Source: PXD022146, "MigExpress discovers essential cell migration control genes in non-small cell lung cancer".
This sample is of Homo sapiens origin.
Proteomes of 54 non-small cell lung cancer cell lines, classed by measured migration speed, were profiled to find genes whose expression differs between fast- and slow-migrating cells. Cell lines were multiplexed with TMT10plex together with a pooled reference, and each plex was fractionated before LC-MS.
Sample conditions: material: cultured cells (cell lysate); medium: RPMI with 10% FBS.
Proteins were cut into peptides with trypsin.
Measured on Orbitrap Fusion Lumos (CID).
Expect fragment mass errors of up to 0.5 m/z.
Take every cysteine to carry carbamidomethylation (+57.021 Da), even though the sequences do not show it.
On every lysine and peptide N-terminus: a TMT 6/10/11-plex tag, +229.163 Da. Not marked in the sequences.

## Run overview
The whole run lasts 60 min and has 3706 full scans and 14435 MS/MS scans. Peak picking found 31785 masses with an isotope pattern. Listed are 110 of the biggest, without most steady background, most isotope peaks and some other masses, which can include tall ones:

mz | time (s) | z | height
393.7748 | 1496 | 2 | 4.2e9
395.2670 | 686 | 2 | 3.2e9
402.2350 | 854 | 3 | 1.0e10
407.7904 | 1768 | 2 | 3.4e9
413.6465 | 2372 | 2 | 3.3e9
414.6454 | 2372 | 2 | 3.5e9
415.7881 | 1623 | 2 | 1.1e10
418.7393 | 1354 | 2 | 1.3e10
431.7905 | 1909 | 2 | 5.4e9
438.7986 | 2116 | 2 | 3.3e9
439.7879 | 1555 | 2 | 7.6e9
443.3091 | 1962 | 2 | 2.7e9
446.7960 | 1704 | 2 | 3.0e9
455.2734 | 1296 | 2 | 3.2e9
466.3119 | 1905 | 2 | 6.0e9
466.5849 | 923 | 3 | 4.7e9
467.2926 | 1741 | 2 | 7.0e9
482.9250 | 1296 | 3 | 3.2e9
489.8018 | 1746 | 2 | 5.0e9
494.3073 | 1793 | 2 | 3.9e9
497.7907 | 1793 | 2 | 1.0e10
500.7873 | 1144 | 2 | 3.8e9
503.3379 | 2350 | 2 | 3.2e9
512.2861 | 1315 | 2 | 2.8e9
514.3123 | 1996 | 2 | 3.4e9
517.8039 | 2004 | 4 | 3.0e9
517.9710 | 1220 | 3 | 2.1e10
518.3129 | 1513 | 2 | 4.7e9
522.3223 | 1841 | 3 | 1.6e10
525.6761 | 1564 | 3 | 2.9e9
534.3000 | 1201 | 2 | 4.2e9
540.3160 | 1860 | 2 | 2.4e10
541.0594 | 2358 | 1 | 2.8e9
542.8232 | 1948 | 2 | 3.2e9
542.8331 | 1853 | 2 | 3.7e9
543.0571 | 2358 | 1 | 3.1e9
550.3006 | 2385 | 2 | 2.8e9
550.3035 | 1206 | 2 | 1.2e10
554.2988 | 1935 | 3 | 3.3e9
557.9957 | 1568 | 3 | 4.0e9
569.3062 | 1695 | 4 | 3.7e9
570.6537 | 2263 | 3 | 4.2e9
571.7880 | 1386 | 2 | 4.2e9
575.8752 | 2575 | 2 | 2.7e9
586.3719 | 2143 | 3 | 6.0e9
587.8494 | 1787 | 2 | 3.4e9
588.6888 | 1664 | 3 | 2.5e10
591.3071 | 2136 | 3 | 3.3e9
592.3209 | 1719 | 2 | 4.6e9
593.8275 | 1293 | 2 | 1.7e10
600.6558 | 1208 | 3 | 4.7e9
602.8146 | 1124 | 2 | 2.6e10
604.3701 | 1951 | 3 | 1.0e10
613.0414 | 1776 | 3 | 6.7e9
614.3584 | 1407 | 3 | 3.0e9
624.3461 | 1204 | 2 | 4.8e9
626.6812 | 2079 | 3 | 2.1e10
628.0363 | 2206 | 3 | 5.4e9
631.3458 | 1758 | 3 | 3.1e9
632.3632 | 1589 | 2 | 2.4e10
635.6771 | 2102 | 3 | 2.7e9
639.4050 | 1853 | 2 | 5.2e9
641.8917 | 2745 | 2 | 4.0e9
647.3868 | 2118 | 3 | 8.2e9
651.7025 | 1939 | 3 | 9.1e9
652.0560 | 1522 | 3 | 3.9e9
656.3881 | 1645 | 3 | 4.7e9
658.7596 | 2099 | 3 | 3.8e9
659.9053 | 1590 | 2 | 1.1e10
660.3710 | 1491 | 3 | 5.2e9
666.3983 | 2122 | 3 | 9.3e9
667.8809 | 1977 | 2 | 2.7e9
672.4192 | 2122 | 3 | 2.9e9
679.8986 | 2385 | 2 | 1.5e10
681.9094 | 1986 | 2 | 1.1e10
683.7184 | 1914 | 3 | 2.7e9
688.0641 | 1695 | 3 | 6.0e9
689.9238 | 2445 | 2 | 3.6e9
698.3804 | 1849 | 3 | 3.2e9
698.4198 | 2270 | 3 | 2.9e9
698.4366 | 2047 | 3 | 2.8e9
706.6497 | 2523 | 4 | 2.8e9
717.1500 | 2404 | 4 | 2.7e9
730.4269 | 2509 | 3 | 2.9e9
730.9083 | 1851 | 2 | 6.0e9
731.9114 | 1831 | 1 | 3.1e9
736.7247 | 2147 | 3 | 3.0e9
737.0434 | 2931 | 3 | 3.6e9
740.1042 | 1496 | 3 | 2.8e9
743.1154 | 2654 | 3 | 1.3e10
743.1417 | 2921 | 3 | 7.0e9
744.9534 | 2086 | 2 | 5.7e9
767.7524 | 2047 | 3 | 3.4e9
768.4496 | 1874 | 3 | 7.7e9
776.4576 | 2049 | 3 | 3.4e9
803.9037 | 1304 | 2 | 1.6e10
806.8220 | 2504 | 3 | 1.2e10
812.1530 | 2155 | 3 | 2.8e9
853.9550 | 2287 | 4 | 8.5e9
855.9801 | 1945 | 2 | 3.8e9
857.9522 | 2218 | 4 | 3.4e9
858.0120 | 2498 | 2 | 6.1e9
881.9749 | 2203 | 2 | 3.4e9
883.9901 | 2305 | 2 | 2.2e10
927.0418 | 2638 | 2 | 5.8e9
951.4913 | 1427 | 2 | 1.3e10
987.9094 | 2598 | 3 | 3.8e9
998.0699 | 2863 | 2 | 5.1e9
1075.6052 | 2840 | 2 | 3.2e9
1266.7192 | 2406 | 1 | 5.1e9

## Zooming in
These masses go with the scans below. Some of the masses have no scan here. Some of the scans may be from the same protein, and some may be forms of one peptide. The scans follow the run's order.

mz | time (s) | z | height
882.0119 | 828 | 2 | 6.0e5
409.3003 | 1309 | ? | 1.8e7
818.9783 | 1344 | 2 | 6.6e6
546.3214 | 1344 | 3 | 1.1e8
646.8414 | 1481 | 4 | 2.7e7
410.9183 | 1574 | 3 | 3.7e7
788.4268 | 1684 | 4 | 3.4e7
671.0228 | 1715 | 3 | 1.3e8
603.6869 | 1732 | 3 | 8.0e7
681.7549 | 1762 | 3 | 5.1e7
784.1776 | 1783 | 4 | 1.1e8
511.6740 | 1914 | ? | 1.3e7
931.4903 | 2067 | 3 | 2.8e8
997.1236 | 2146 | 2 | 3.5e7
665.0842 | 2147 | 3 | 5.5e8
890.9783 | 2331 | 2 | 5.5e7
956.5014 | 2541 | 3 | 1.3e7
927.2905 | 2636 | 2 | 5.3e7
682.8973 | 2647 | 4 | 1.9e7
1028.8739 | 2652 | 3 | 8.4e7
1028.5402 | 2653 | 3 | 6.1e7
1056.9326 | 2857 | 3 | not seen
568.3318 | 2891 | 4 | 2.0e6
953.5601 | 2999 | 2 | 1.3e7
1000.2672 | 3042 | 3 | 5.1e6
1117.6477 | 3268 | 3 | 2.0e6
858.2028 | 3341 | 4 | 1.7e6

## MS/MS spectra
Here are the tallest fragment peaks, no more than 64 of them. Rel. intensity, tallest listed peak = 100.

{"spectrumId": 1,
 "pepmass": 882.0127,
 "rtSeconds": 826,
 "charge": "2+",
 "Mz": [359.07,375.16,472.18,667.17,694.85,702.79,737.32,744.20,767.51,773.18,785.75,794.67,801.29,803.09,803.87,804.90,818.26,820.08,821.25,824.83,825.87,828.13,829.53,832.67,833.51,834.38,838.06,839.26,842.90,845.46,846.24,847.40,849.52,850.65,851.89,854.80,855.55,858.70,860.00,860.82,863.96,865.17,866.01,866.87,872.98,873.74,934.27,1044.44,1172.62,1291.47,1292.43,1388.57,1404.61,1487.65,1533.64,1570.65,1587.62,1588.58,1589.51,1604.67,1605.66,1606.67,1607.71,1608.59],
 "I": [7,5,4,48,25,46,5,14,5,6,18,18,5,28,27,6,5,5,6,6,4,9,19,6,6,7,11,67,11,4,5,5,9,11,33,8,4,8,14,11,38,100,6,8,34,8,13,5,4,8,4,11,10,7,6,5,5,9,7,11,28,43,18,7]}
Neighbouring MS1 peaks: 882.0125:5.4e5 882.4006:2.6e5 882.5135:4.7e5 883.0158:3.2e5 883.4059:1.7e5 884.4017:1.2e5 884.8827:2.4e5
Peaks accounted for:
375.16,y3 +VTR
847.40,y7
934.27,y8 +S
1291.47,y9 +K
1404.61,y10 +I
702.79,y10 2+
359.07,b1 +E
472.18,b2 +I
829.53,b3 +K
1044.44,b5 +SQ
1172.62,b6 +Q
1388.57,b8 +SE
694.85,b8 2+
1487.65,b9 +V
744.20,b9 2+
1588.58,b10 +T
1570.65,b10-H2O
801.29,a3
872.98,prec-H2O 2+
1292.43,y9 isotope
1589.51,b10 isotope
Proposed sequence: EIKSQQSEVTR
Reliability: near certain, 99%
Next best: -
Protein: SH3 domain-binding glutamic acid-rich-like protein 3 (SH3BGRL3, Q9H299)

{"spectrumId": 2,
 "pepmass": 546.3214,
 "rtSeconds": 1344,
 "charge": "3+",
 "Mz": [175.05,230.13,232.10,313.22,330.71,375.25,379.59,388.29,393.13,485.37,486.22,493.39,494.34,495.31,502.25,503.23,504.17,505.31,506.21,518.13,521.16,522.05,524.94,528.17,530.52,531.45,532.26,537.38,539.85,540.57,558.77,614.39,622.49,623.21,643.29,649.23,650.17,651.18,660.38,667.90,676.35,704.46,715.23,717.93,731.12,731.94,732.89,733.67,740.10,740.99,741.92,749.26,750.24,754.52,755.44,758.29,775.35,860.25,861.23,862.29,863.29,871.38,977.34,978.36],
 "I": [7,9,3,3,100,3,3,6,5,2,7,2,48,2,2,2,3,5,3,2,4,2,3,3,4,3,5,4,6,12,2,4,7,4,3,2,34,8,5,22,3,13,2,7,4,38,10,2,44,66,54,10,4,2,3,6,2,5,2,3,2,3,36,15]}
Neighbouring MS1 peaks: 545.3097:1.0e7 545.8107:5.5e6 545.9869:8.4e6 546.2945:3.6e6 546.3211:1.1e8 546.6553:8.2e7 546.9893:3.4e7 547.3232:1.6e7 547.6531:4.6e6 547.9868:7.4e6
Peaks accounted for:
175.05,y1 +R
660.38,y3 +KQ
330.71,y3 2+
775.35,y4 +D
388.29,y4 2+
494.34,y6 2+ +VL
393.13,b1 +Y
521.16,b2 +Q
650.17,b3 +E
749.26,b4 +V
375.25,b4 2+
862.29,b5 +L
977.34,b6 +D
667.90,b7 2+ +K
731.94,b8 2+ +Q
643.29,y3-NH3
503.23,b2-H2O
504.17,b2-NH3
540.57,prec-H2O 3+
522.05,b2 isotope
651.18,b3 isotope
750.24,b4 isotope
863.29,b5 isotope
978.36,b6 isotope
Proposed sequence: YQEVLDKQR
Reliability: near certain, 99%
Next best: -
Protein: RING finger protein 214 (RNF214, Q8ND24)

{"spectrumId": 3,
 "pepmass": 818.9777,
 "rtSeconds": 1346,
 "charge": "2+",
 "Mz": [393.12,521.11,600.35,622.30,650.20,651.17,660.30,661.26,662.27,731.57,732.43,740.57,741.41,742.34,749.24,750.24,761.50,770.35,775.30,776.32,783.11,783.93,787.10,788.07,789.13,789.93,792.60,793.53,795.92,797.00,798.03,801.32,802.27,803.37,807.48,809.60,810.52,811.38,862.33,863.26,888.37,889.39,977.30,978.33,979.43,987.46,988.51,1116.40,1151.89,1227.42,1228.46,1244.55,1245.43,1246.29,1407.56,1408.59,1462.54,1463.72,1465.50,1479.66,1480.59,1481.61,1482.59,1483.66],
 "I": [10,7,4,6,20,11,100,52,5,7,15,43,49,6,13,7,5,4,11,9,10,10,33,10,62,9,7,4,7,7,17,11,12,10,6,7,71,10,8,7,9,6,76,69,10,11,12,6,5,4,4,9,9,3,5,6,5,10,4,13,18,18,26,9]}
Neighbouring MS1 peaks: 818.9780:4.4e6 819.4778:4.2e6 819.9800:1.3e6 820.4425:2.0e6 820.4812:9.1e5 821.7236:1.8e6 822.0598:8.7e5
Same neutral mass as scan 2, in a different charge state and at about the same time. The peaks in common include scan 2's b1, b2, b3, b4, b5, b6, y3 and y4.
Peaks accounted for:
660.30,y3 +KQR
775.30,y4 +D
888.37,y5 +L
987.46,y6 +V
1116.40,y7 +E
1244.55,y8 +Q
393.12,b1 +Y
521.11,b2 +Q
650.20,b3 +E
749.24,b4 +V
862.33,b5 +L
977.30,b6 +D
622.30,a3
651.17,b3 isotope
661.26,y3 isotope
750.24,b4 isotope
Proposed sequence: YQEVLDKQR
Reliability: near certain, 99%
Next best: -
Protein: RING finger protein 214 (RNF214, Q8ND24)

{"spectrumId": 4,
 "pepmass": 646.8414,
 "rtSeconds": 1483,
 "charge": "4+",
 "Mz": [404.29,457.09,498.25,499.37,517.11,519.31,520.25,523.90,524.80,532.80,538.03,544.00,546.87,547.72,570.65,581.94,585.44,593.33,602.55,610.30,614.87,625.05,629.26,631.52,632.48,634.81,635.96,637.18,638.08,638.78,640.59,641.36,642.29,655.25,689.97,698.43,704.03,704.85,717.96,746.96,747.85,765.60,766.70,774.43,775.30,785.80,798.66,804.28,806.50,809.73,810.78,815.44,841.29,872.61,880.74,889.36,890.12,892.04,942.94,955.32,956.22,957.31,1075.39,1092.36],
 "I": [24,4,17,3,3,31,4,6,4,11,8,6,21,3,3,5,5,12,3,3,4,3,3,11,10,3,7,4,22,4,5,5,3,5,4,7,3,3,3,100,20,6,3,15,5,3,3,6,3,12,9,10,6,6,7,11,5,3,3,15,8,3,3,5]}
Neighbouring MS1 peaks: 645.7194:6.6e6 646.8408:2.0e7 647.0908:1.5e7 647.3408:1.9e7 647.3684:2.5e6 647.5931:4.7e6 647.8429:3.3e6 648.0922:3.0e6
Peaks accounted for:
404.29,y5 2+
519.31,y7 2+ +TE
698.43,y10 2+ +DQD
746.96,y11 2+ +P
498.25,y11 3+
815.44,y12 2+ +H
872.61,y13 2+ +N
655.25,b4
955.32,b6 +WN
546.87,b7 2+ +H
774.43,b11 2+
889.36,b13 2+ +TE
956.22,b6 isotope
Proposed sequence: LNPTWNHPDQDTEAGFKR
Reliability: near certain, 99%
Next best: -
Protein: MYG1 exonuclease (MYG1, Q9HB07)

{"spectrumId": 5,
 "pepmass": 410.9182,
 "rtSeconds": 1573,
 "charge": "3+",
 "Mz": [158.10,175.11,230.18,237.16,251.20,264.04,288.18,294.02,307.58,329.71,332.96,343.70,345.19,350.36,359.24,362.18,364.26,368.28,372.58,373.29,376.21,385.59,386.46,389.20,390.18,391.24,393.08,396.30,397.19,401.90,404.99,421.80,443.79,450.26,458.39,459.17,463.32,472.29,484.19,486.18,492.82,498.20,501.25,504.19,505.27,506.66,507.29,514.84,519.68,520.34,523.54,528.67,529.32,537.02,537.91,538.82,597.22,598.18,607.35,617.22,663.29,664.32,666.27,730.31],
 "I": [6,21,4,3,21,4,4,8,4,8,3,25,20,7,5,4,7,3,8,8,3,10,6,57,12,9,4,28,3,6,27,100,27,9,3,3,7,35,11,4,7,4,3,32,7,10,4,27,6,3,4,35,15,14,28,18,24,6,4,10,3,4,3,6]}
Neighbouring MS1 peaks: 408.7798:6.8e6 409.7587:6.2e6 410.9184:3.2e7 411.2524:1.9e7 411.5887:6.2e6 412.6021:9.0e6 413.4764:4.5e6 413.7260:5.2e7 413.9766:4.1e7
Peaks accounted for:
175.11,y1 +R
288.18,y2 +L
389.20,y3 +T
504.19,y4 +D
617.22,y5 +L
730.31,y6 +L
443.79,y7 2+ +R
345.19,b1 +D
501.25,b2 +R
251.20,b2 2+
364.26,b4 2+ +LL
421.80,b5 2+ +D
472.29,b6 2+ +T
528.67,b7 2+ +L
158.10,y1-NH3
484.19,b2-NH3
404.99,prec-H2O 3+
390.18,y3 isotope
505.27,y4 isotope
Proposed sequence: DRLLDTLR
Reliability: near certain, 99%
Next best: -
Protein: Liprin-alpha-1 (PPFIA1, Q13136) (or a close relative)

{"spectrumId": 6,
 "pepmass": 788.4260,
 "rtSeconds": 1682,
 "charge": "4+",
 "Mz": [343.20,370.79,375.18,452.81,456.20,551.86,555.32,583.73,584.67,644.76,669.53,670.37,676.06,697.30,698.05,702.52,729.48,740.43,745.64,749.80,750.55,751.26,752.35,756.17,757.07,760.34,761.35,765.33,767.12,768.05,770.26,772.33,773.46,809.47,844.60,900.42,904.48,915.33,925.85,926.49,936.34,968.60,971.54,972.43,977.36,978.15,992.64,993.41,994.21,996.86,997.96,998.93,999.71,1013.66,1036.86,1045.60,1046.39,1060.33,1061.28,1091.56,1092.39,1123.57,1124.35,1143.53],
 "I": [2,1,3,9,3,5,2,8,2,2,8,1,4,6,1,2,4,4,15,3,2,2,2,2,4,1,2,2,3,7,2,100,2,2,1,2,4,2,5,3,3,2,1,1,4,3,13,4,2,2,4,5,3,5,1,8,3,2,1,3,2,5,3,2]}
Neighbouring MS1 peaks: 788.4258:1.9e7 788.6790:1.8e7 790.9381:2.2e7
Peaks accounted for:
375.18,y3 +SIR
904.48,y6 +GKD
452.81,y6 2+
583.73,y8 2+ +M[Oxidation]D
968.60,y13 2+
1045.60,y15 2+ +PG
456.20,b2 +IL
555.32,b3 +V
669.53,b4 +N
740.43,b5 +A
900.42,b6 +C
1123.57,b16 2+
992.64,b14 2+ or b21 3+
670.37,b4 isotope
Proposed sequence: ILVNACCPGPVKTDM[Oxidation]DGKDSIR via the M+1 peak
Reliability: near certain, 98%
Next best: -
Protein: Carbonyl reductase [NADPH] 3 (CBR3, O75828)

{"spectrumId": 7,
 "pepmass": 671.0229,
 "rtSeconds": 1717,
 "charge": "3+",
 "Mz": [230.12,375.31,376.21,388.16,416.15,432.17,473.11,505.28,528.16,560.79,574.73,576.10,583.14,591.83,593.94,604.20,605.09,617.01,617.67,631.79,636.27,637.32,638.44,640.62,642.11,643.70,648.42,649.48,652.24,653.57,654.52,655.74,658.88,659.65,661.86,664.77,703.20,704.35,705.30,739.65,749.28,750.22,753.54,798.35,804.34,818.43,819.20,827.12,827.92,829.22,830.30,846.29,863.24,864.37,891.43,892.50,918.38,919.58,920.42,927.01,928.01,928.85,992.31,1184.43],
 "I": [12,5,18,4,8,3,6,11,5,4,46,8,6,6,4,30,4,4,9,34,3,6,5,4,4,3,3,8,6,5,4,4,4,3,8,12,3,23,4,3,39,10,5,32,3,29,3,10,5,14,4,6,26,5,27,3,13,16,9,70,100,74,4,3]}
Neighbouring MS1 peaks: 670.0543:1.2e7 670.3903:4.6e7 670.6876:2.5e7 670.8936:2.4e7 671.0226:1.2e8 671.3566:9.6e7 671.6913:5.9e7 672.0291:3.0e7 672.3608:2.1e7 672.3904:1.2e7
Peaks accounted for:
376.21,y1 +K
505.28,y2 +E
652.24,y3 +F
749.28,y4 +P
375.31,y4 2+
591.83,y7 2+ +YRN
704.35,y9 2+ +PQ
798.35,y11 2+ +GM
416.15,b2 +GE
473.11,b3 +G
604.20,b4 +M
829.22,b6 +PQ
992.31,b7 +Y
574.73,b8 2+ +R
631.79,b9 2+ +N
818.43,b12 2+ +PFE
388.16,a2
863.24,y12 2+ or y5
605.09,b4 isotope
750.22,y4 isotope
830.30,b6 isotope
Proposed sequence: GEGMPQYRNPFEK
Reliability: near certain, 99%
Next best: -
Protein: DnaJ homolog subfamily A member 2 (DNAJA2, O60884)

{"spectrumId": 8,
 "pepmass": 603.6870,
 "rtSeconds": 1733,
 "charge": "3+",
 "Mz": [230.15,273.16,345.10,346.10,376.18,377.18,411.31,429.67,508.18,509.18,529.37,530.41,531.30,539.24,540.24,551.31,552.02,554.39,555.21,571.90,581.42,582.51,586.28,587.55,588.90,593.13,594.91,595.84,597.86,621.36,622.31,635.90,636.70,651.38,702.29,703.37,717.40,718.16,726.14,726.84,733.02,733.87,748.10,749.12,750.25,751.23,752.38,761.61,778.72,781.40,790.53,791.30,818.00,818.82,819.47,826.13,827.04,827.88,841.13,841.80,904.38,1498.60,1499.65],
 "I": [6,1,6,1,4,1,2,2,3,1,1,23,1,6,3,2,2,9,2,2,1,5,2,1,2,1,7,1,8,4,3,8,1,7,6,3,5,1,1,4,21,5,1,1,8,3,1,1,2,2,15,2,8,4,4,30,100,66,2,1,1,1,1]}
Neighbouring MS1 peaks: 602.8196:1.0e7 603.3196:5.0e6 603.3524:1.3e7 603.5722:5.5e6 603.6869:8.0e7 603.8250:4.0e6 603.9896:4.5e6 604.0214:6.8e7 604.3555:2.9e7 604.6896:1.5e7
Peaks accounted for:
376.18,y1 +K
539.24,y2 +Y
702.29,y3 +Y
530.41,y4 2+ +K
594.91,y5 2+ +E
651.38,y6 2+ +L
733.02,y7 2+ +Y
345.10,b1 +D
508.18,b2 +Y
621.36,b3 +L
750.25,b4 +E
554.39,b5 2+ +K
635.90,b6 2+ +Y
717.40,b7 2+ +Y
597.86,prec-H2O 3+
377.18,y1 isotope
509.18,b2 isotope
703.37,y3 isotope
751.23,b4 isotope
Proposed sequence: DYLEKYYK
Reliability: near certain, 99%
Next best: -
Protein: Nicotinamide N-methyltransferase (NNMT, P40261)

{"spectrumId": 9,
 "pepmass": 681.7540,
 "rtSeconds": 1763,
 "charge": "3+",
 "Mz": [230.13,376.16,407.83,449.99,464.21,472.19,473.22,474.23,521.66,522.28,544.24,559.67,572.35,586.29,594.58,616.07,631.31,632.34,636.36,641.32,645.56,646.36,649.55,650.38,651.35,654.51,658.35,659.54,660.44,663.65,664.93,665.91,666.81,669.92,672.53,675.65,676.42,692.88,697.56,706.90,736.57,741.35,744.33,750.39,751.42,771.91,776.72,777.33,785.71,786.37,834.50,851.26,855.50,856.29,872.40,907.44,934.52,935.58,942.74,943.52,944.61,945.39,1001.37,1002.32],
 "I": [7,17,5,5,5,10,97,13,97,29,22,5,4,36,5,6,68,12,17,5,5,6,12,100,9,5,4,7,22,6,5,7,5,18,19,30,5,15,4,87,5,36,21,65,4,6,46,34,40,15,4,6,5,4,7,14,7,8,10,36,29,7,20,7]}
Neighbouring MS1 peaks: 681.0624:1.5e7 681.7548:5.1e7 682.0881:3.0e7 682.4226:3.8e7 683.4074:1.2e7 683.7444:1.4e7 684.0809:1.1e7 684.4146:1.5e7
Peaks accounted for:
376.16,y1 +K
473.22,y2 +P
544.24,y3 +A
631.31,y4 +S
744.33,y5 +L
872.40,y6 +Q
1001.37,y7 +E
672.53,y10 2+ +NLD
407.83,b3 2+ +LKN
464.21,b4 2+ +L
521.66,b5 2+ +D
586.29,b6 2+ +E
650.38,b7 2+ +Q
706.90,b8 2+ +L
750.39,b9 2+ +S
785.71,b10 2+ +A
834.50,b11 2+ +P
641.32,b7-H2O 2+
741.35,b9-H2O 2+
675.65,prec-H2O 3+
474.23,y2 isotope
632.34,y4 isotope
1002.32,y7 isotope
Proposed sequence: LKNLDEQLSAPK
Reliability: near certain, 99%
Next best: -
Protein: CCR4-NOT transcription complex subunit 1 (CNOT1, A5YKK6)

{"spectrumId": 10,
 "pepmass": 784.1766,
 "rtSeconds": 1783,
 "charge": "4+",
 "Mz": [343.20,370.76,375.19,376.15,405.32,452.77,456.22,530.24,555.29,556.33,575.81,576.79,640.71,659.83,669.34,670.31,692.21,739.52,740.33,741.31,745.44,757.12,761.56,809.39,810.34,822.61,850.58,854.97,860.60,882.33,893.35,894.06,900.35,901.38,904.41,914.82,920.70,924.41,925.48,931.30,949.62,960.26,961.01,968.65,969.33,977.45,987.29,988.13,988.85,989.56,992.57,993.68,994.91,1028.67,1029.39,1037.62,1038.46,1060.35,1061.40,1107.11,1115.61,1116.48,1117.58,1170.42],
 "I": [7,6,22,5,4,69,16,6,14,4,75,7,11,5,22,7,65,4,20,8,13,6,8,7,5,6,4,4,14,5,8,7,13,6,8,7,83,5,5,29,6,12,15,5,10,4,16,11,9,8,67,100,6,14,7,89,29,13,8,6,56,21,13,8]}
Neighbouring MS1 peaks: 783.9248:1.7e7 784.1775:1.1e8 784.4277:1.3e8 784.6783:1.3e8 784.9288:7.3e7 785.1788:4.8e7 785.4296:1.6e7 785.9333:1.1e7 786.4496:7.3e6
Peaks accounted for:
375.19,y3 +SIR
904.41,y6 +GKD
452.77,y6 2+
575.81,y8 2+ +MD
961.01,y13 2+
640.71,y13 3+
988.85,y14 2+ +G
1037.62,y15 2+ +P
692.21,y15 3+
745.44,y16 3+ +C
860.60,y19 3+ +NAC
931.30,y21 3+ +LV
343.20,b1 +I
456.22,b2 +L
555.29,b3 +V
669.34,b4 +N
740.33,b5 +A
900.35,b6 +C
1060.35,b7 +C
992.57,b14 2+
1115.61,b16 2+ +MD
920.70,b19 3+ +GKD
987.29,b21 3+ +SI
1028.67,y15-H2O 2+
376.15,y3 isotope
556.33,b3 isotope
670.31,b4 isotope
741.31,b5 isotope
901.38,b6 isotope
1061.40,b7 isotope
Proposed sequence: ILVNACCPGPVKTDMDGKDSIR
Reliability: near certain, 99%
Next best: -
Protein: Carbonyl reductase [NADPH] 3 (CBR3, O75828)

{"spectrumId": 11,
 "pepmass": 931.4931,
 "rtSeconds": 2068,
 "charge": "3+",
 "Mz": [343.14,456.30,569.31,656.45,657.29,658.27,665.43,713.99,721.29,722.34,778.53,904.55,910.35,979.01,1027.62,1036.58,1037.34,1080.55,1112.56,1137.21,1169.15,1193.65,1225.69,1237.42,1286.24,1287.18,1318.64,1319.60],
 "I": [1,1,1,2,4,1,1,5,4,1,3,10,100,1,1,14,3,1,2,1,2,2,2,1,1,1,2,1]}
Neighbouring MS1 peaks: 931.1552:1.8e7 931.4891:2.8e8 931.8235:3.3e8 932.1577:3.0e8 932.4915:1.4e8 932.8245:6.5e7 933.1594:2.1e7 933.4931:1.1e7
Peaks accounted for:
721.29,y6
904.55,y16 2+
1112.56,y20 2+
713.99,b11 2+
778.53,b12 2+ +E
1036.58,b17 2+
722.34,y6 isotope
Proposed sequence: LLISLSQGNRDESTNVDM[Oxidation]SLAQR
Reliability: very likely, 90%
Next best: -
Protein: Annexin A11 (ANXA11, P50995)

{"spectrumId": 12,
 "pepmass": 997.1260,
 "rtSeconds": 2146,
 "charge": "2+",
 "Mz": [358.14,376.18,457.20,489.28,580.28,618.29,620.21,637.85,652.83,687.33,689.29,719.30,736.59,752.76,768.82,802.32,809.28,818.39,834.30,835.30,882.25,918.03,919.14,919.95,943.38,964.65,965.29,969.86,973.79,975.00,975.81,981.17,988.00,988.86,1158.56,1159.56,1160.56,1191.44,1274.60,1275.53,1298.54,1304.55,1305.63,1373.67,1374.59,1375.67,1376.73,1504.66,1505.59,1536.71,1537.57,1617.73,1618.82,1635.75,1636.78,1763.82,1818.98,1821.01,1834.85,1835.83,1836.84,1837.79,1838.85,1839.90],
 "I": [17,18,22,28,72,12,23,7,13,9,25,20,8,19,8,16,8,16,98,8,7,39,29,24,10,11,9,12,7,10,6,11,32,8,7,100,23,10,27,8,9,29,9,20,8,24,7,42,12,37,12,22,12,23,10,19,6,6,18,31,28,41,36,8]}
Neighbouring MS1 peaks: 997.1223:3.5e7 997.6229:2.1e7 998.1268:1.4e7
Peaks accounted for:
376.18,y1 +K
489.28,y2 +L
618.29,y3 +E
689.29,y4 +A
802.32,y5 +L
1159.56,y6 +K
580.28,y6 2+
1274.60,y7 +D
637.85,y7 2+
1373.67,y8 +V
687.33,y8 2+
1536.71,y9 +Y
768.82,y9 2+
1635.75,y10 +V
818.39,y10 2+
457.20,b2 +QV
620.21,b3 +Y
719.30,b4 +V
834.30,b5 +D
1191.44,b6 +K
1304.55,b7 +L
652.83,b7 2+
1375.67,b8 +A
1504.66,b9 +E
752.76,b9 2+
1617.73,b10 +L
358.14,b1 or y1-H2O
809.28,b10 2+ or y10-H2O 2+
988.00,prec-H2O 2+
835.30,b5 isotope
1160.56,y6 isotope
1275.53,y7 isotope
1305.63,b7 isotope
1374.59,y8 isotope
1376.73,b8 isotope
1505.59,b9 isotope
1537.57,y9 isotope
1636.78,y10 isotope
Proposed sequence: QVYVDKLAELK
Reliability: near certain, 99%
Next best: -
Protein: Heat shock 70 kDa protein 4 (HSPA4, P34932)

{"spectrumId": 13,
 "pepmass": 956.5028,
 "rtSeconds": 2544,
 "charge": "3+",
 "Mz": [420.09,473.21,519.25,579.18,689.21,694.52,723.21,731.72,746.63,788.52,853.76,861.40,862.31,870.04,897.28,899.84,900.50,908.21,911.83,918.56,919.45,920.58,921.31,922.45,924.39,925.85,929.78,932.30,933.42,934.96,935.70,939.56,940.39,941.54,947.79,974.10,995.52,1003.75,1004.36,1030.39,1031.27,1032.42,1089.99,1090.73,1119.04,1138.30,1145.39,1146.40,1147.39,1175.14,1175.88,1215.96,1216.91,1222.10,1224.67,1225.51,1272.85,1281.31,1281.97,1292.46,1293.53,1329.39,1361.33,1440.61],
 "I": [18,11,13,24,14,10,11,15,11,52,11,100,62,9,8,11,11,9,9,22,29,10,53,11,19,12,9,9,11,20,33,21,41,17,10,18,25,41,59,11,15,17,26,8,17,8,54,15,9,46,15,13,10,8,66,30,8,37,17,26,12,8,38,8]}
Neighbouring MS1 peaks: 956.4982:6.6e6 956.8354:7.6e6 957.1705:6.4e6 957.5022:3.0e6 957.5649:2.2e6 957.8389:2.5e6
Peaks accounted for: nothing assigned
Proposed sequence: not identified

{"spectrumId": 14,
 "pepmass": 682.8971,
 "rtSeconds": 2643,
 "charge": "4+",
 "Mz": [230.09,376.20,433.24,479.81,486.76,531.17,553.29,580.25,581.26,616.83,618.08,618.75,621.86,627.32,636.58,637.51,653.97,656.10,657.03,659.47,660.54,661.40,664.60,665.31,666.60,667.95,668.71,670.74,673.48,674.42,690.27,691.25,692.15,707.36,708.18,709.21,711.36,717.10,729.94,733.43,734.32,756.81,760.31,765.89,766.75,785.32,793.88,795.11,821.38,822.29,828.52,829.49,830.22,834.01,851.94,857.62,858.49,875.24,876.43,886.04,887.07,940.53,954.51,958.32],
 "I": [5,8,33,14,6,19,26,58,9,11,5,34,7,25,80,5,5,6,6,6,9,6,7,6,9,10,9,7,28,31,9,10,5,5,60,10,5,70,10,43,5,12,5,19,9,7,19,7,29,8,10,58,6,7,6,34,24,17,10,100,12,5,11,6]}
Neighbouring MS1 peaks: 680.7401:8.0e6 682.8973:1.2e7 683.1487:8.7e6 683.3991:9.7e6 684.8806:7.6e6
Peaks accounted for:
376.20,y1 +K
433.24,y2 +G
580.25,y3 +F
708.18,y4 +Q
821.38,y5 +L
958.32,y6 +H
479.81,y6 2+
618.75,y12 3+
733.43,y15 3+ +TQD
531.17,b3 +DAD
760.31,b5 +TQ
875.24,b6 +D
616.83,b7 2+ +K
673.48,b8 2+ +I
729.94,b9 2+ +L
793.88,b10 2+ +Q
829.49,b11 2+ +A
886.04,b12 2+ +L
954.51,b13 2+ +H
636.58,b13 3+
674.42,b14 3+ +L
717.10,b15 3+ +Q
690.27,y4-H2O
691.25,y4-NH3
940.53,y6-H2O
581.26,y3 isotope
692.15,y4-NH3 isotope
709.21,y4 isotope
822.29,y5 isotope
876.43,b6 isotope
Proposed sequence: DADTQDKILQALHLQFGK
Reliability: near certain, 99%
Next best: -
Protein: Bifunctional UDP-N-acetylglucosamine 2-epimerase/N-acetylmannosamine kinase (GNE, Q9Y223)

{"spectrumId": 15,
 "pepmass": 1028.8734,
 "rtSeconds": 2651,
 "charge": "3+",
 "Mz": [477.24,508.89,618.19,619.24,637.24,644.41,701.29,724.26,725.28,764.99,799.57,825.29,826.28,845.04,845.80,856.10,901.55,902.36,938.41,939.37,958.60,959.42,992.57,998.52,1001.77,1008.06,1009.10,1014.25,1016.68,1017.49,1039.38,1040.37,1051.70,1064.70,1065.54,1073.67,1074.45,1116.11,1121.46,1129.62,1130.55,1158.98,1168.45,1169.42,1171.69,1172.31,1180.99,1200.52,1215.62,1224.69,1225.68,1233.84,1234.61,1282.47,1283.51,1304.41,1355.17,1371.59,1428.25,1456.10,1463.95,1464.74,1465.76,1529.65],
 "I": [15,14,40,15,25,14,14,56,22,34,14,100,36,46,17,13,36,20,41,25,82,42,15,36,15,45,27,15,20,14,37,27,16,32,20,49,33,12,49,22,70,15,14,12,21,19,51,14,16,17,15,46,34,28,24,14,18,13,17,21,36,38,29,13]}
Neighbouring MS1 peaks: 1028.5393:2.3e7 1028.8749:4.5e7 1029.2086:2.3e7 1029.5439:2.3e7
Peaks accounted for:
477.24,y2 +TK
637.24,y3 +C
724.26,y4 +S
825.29,y5 +T
938.41,y6 +L
1039.38,y7 +T
1168.45,y8 +E
1283.51,y9 +N[Deamidated]
1233.84,y19 2+
1371.59,y21 2+ +CD
618.19,b3 +LCD
508.89,b6 2+ +RLE
1129.62,b7 +L
1200.52,b8 +A
644.41,b9 2+ +S
701.29,b10 2+ +L
764.99,b11 2+ +Q
845.04,b12 2+ +C
901.55,b13 2+ +L
1130.55,b17 2+
1180.99,b18 2+ +T
1224.69,b19 2+ +S
1304.41,b20 2+ +C
1355.17,b21 2+ +T
1121.46,b17-H2O 2+
1215.62,b19-H2O 2+
725.28,y4 isotope
826.28,y5 isotope
939.37,y6 isotope
1040.37,y7 isotope
1169.42,y8 isotope
Proposed sequence: LCDRLELASLQCLN[Deamidated]ETLTSCTK
Reliability: toss-up, 55%
Next best: LCDRLELASLQCLNETLTSCTK via the M+1 peak (long shot, 35%)
Either deamidation, or the instrument picked a heavier isotope.
Protein: DnaJ homolog subfamily C member 2 (DNAJC2, Q99543)

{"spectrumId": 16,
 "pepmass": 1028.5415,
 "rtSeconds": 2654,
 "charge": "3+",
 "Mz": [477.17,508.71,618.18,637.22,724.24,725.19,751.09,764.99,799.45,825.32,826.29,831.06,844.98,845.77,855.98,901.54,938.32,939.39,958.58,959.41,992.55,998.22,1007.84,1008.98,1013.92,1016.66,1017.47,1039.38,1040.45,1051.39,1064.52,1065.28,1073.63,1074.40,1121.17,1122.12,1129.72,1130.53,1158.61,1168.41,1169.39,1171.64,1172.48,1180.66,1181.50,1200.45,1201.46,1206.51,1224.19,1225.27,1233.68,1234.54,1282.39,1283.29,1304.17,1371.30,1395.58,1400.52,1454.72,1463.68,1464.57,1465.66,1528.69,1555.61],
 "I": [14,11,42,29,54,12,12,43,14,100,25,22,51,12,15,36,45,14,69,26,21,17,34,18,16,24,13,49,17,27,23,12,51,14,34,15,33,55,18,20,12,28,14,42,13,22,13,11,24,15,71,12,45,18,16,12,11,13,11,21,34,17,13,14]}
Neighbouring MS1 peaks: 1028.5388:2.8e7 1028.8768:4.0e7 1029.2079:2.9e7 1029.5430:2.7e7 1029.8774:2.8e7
Peaks accounted for:
477.17,y2 +TK
637.22,y3 +C
724.24,y4 +S
825.32,y5 +T
938.32,y6 +L
1039.38,y7 +T
1168.41,y8 +E
1282.39,y9 +N
1395.58,y10 +L
1555.61,y11 +C
1233.68,y19 2+
1371.30,y21 2+ +CD
618.18,b3 +LCD
508.71,b6 2+ +RLE
1200.45,b8 +LA
1400.52,b10 +SL
1528.69,b11 +Q
764.99,b11 2+
844.98,b12 2+ +C
901.54,b13 2+ +L
958.58,b14 2+ +N
1073.63,b16 2+ +ET
1130.53,b17 2+ +L
1180.66,b18 2+ +T
1224.19,b19 2+ +S
1304.17,b20 2+ +C
1013.92,b15-H2O 2+
1064.52,b16-H2O 2+
1121.17,b17-H2O 2+
1171.64,b18-H2O 2+
725.19,y4 isotope
826.29,y5 isotope
939.39,y6 isotope
1040.45,y7 isotope
1169.39,y8 isotope
1201.46,b8 isotope
1283.29,y9 isotope
Proposed sequence: LCDRLELASLQCLNETLTSCTK
Reliability: near certain, 99%
Next best: -
Protein: DnaJ homolog subfamily C member 2 (DNAJC2, Q99543)

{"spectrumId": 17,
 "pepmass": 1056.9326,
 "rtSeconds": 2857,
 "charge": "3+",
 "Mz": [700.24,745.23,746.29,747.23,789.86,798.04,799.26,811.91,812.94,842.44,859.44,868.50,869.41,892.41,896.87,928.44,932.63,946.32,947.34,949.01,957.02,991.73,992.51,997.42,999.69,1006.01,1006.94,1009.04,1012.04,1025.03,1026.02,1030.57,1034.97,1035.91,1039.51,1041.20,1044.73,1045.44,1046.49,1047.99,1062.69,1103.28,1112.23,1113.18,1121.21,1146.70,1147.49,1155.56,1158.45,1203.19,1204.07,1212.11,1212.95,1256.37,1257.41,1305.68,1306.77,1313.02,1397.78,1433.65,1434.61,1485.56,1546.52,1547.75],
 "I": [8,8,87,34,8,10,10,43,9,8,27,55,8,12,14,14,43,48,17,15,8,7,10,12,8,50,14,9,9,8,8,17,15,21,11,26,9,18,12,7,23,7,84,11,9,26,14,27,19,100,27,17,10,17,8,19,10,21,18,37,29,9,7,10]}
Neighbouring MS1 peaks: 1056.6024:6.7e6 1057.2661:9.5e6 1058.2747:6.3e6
Peaks accounted for:
746.29,y5
859.44,y6 +L
946.32,y7 +S
1045.44,y8 +V
1158.45,y9 +L
1305.68,y10 +F
1433.65,y12 +GA
1546.52,y13 +I
957.02,y16 2+ +TQH
1121.21,y20 2+
700.24,b5
928.44,b7 +VE
1256.37,b11
1485.56,b13 +TQ
811.91,b14 2+ +H
868.50,b15 2+ +I
896.87,b16 2+ +G
932.63,b17 2+ +A
1006.01,b18 2+ +F
1062.69,b19 2+ +L
1112.23,b20 2+ +V
1155.56,b21 2+ +S
1212.11,b22 2+ +L
1146.70,b21-H2O 2+
1203.19,b22-H2O 2+
747.23,y5 isotope
947.34,y7 isotope
1046.49,y8 isotope
1257.41,b11 isotope
1306.77,y10 isotope
1434.61,y12 isotope
Proposed sequence: TQVAAVETGGITQHIGAFLVSLPSGEK
Reliability: near certain, 99%
Next best: -
Protein: Translation initiation factor IF-2, mitochondrial (MTIF2, P46199)

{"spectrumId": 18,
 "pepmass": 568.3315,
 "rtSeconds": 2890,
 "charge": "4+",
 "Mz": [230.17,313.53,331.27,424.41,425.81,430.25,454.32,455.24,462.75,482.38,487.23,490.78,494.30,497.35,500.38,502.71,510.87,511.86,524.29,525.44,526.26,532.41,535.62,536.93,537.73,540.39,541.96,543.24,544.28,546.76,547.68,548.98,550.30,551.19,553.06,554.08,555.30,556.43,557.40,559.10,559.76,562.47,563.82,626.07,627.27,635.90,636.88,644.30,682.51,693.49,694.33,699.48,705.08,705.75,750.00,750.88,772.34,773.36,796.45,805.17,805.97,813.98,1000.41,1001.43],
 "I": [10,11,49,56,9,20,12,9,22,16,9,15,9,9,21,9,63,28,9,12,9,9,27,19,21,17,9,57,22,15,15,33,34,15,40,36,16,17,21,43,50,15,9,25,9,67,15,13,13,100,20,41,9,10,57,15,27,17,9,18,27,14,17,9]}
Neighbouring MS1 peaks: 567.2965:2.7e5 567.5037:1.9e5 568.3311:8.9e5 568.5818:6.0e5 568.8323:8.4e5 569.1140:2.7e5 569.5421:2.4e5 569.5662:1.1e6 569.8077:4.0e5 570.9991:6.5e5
Peaks accounted for:
331.27,y3 2+ +KER
454.32,y5 2+ +MD
510.87,y6 2+ +L
635.90,y8 2+ +HI
424.41,y8 3+
693.49,y9 2+ +D
750.00,y10 2+ +I
813.98,y11 2+ +Q
430.25,b2 +SI
543.24,b3 +L
644.30,b4 +T
772.34,b5 +Q
1000.41,b7 +ID
626.07,b9 2+ +HI
682.51,b10 2+ +L
699.48,b14 3+
563.82,prec-H2O 4+
544.28,b3 isotope
773.36,b5 isotope
1001.43,b7 isotope
Proposed sequence: SILTQIDHILMDKER
Reliability: near certain, 99%
Next best: -
Protein: Protein AATF (AATF, Q9NY61)

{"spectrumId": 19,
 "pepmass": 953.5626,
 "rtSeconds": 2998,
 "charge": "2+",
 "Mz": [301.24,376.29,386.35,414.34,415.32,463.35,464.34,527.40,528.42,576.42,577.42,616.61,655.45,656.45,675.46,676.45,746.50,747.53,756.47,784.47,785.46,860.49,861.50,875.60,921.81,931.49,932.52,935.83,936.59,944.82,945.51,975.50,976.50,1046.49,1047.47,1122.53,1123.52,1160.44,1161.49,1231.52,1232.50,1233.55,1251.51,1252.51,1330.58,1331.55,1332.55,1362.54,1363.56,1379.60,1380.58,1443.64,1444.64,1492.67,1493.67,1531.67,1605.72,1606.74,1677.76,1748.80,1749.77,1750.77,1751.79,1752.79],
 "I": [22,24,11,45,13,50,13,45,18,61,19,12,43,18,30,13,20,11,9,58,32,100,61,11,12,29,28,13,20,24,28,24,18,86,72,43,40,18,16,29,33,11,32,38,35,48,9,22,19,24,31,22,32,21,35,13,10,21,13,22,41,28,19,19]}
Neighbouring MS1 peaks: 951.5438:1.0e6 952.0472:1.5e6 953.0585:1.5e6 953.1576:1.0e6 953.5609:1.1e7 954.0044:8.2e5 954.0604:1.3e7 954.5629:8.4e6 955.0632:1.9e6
Peaks accounted for:
376.29,y1 +K
463.35,y2 +S
576.42,y3 +L
675.46,y4 +V
746.50,y5 +A
860.49,y6 +N
975.50,y7 +D
1122.53,y8 +F
1251.51,y9 +E
1379.60,y10 +Q
1492.67,y11 +L
1605.72,y12 +L
301.24,b1 +A
414.34,b2 +L
527.40,b3 +L
655.45,b4 +Q
784.47,b5 +E
931.49,b6 +F
1046.49,b7 +D
1160.44,b8 +N
1231.52,b9 +A
1330.58,b10 +V
1443.64,b11 +L
386.35,a2
756.47,a5
944.82,prec-H2O 2+
415.32,b2 isotope
464.34,y2 isotope
528.42,b3 isotope
577.42,y3 isotope
656.45,b4 isotope
676.45,y4 isotope
747.53,y5 isotope
785.46,b5 isotope
861.50,y6 isotope
976.50,y7 isotope
1047.47,b7 isotope
1161.49,b8 isotope
Proposed sequence: ALLQEFDNAVLSK
Reliability: near certain, 99%
Next best: -
Protein: Kinesin-like protein KIF23 (KIF23, Q02241)

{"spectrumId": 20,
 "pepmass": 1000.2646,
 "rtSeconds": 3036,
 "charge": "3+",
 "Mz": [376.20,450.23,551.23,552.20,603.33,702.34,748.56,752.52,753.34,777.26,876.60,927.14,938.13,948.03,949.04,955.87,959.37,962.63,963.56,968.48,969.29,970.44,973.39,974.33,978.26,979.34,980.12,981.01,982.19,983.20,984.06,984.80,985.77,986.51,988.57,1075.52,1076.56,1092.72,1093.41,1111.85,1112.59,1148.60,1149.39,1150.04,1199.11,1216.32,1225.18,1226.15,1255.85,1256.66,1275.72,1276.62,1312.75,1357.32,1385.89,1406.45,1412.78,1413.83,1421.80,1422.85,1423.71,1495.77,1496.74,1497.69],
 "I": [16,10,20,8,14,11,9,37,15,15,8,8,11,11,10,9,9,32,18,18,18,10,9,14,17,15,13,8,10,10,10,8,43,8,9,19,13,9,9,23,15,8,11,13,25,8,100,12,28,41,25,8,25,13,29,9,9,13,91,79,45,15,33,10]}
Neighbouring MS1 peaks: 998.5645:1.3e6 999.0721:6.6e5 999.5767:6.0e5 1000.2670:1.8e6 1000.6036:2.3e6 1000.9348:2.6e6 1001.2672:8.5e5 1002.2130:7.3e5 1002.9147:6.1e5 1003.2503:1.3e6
Peaks accounted for:
376.20,y1 +K
603.33,y3 +NI
702.34,y4 +V
1075.52,y7 +PYI
1495.77,y11
748.56,y11 2+
983.20,y15 2+
1111.85,y18 2+ +GTV
1225.18,y20 2+ +PE
1275.72,y21 2+ +T
450.23,b2 +GY
551.23,b3 +T
777.26,b5 +PE
752.52,b12 2+
962.63,b16 2+
1092.72,b18 2+ +PY
1199.11,b20 2+ +IV
1255.85,b21 2+ +N
1216.32,y20-NH3 2+
552.20,b3 isotope
1076.56,y7 isotope
Proposed sequence: GYTPEGTVLTVRPPLLPYIVNIK
Reliability: near certain, 99%
Next best: -
Protein: Nitric oxide-associated protein 1 (NOA1, Q8NC60)

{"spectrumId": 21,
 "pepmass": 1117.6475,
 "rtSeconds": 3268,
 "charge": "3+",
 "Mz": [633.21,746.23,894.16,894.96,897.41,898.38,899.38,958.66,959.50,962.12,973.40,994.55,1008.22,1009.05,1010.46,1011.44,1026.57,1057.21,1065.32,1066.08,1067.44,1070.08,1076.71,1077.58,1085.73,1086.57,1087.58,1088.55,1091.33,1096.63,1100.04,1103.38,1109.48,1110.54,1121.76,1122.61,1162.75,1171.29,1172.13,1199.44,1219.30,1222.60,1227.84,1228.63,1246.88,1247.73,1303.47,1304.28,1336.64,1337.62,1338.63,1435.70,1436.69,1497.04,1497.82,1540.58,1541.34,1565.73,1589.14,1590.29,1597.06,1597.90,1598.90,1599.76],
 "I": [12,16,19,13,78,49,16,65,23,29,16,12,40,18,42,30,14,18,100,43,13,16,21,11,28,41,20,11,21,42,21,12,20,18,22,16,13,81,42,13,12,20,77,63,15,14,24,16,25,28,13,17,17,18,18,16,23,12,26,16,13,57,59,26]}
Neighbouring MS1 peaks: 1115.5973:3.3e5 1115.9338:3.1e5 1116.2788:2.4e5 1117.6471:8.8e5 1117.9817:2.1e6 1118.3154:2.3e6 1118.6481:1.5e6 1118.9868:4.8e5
Peaks accounted for:
897.41,y8
1010.46,y9 +L
1109.48,y10 +V
1222.60,y11 +I
1336.64,y12 +N
1435.70,y13 +V
1076.71,y17 2+
1246.88,y20 2+ +NLL
1303.47,y21 2+ +L
1497.04,y24 2+ +NCI
633.21,b3 +ENC
746.23,b4 +I
973.40,b6 +LN
1086.57,b7 +L
1199.44,b8 +L
894.16,b11 2+ +TEK
958.66,b12 2+ +E
1008.22,b13 2+ +V
1065.32,b14 2+ +N
1121.76,b15 2+ +I
1171.29,b16 2+ +V
1227.84,b17 2+ +L
1540.58,b23 2+
1589.14,b24 2+ +P
898.38,y8 isotope
1011.44,y9 isotope
1087.58,b7 isotope
1110.54,y10 isotope
1436.69,y13 isotope
Proposed sequence: ENCILNLLTEKEVNIVLPTQSIVPR
Reliability: near certain, 99%
Next best: -
Protein: Nitric oxide-associated protein 1 (NOA1, Q8NC60)

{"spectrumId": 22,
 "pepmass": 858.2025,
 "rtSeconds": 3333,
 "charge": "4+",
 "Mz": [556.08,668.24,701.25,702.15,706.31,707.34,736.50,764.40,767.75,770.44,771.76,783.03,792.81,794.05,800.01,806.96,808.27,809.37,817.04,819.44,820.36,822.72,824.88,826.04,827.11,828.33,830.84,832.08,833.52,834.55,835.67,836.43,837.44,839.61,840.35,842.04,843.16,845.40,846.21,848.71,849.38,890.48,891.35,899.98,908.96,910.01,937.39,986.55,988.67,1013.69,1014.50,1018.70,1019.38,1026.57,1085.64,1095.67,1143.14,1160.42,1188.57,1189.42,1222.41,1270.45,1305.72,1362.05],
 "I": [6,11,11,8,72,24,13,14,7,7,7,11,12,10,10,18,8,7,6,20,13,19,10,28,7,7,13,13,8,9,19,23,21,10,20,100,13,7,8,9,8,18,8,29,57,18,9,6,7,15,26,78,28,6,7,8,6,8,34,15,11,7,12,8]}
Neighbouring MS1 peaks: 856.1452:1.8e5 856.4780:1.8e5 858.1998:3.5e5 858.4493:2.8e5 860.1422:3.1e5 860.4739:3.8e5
Peaks accounted for: nothing assigned
Proposed sequence: no confident match

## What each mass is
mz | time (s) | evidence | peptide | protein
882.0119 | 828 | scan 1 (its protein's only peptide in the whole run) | EIKSQQSEVTR | SH3BGRL3 (rests on one peptide)
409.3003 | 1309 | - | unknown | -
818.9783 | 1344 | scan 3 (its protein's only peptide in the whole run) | YQEVLDKQR | RNF214 (rests on one peptide)
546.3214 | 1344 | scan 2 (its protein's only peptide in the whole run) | YQEVLDKQR | RNF214 (rests on one peptide)
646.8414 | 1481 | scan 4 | LNPTWNHPDQDTEAGFKR | MYG1
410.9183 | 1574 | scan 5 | DRLLDTLR | PPFIA1 (or a close relative)
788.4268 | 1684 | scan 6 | ILVNACCPGPVKTDM[Oxidation]DGKDSIR via the M+1 peak | CBR3
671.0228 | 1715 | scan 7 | GEGMPQYRNPFEK | DNAJA2
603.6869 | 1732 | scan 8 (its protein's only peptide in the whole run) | DYLEKYYK | NNMT (rests on one peptide)
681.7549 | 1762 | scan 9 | LKNLDEQLSAPK | CNOT1
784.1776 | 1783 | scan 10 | ILVNACCPGPVKTDMDGKDSIR | CBR3
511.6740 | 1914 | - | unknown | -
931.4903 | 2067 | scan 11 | LLISLSQGNRDESTNVDM[Oxidation]SLAQR | ANXA11
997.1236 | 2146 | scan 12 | QVYVDKLAELK | HSPA4
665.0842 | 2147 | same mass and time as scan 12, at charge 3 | QVYVDKLAELK | HSPA4
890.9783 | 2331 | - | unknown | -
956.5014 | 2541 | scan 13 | unknown | -
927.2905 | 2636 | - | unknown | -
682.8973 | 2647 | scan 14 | DADTQDKILQALHLQFGK | GNE
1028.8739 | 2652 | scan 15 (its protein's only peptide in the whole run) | LCDRLELASLQCLN[Deamidated]ETLTSCTK (uncertain) | DNAJC2 (rests on one peptide)
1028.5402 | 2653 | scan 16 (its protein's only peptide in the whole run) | LCDRLELASLQCLNETLTSCTK | DNAJC2 (rests on one peptide)
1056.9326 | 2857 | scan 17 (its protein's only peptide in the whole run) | TQVAAVETGGITQHIGAFLVSLPSGEK | MTIF2 (rests on one peptide)
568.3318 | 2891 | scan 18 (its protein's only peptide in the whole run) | SILTQIDHILMDKER | AATF (rests on one peptide)
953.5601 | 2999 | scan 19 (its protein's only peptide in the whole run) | ALLQEFDNAVLSK | KIF23 (rests on one peptide)
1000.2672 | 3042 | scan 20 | GYTPEGTVLTVRPPLLPYIVNIK | NOA1
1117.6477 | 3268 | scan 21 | ENCILNLLTEKEVNIVLPTQSIVPR | NOA1
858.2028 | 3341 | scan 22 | unknown | -

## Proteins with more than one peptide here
- Scans 20 and 21: 2 peptides of Nitric oxide-associated protein 1 (NOA1, Q8NC60). These scans cover residues 503-527 and 645-667 of its 698 residues.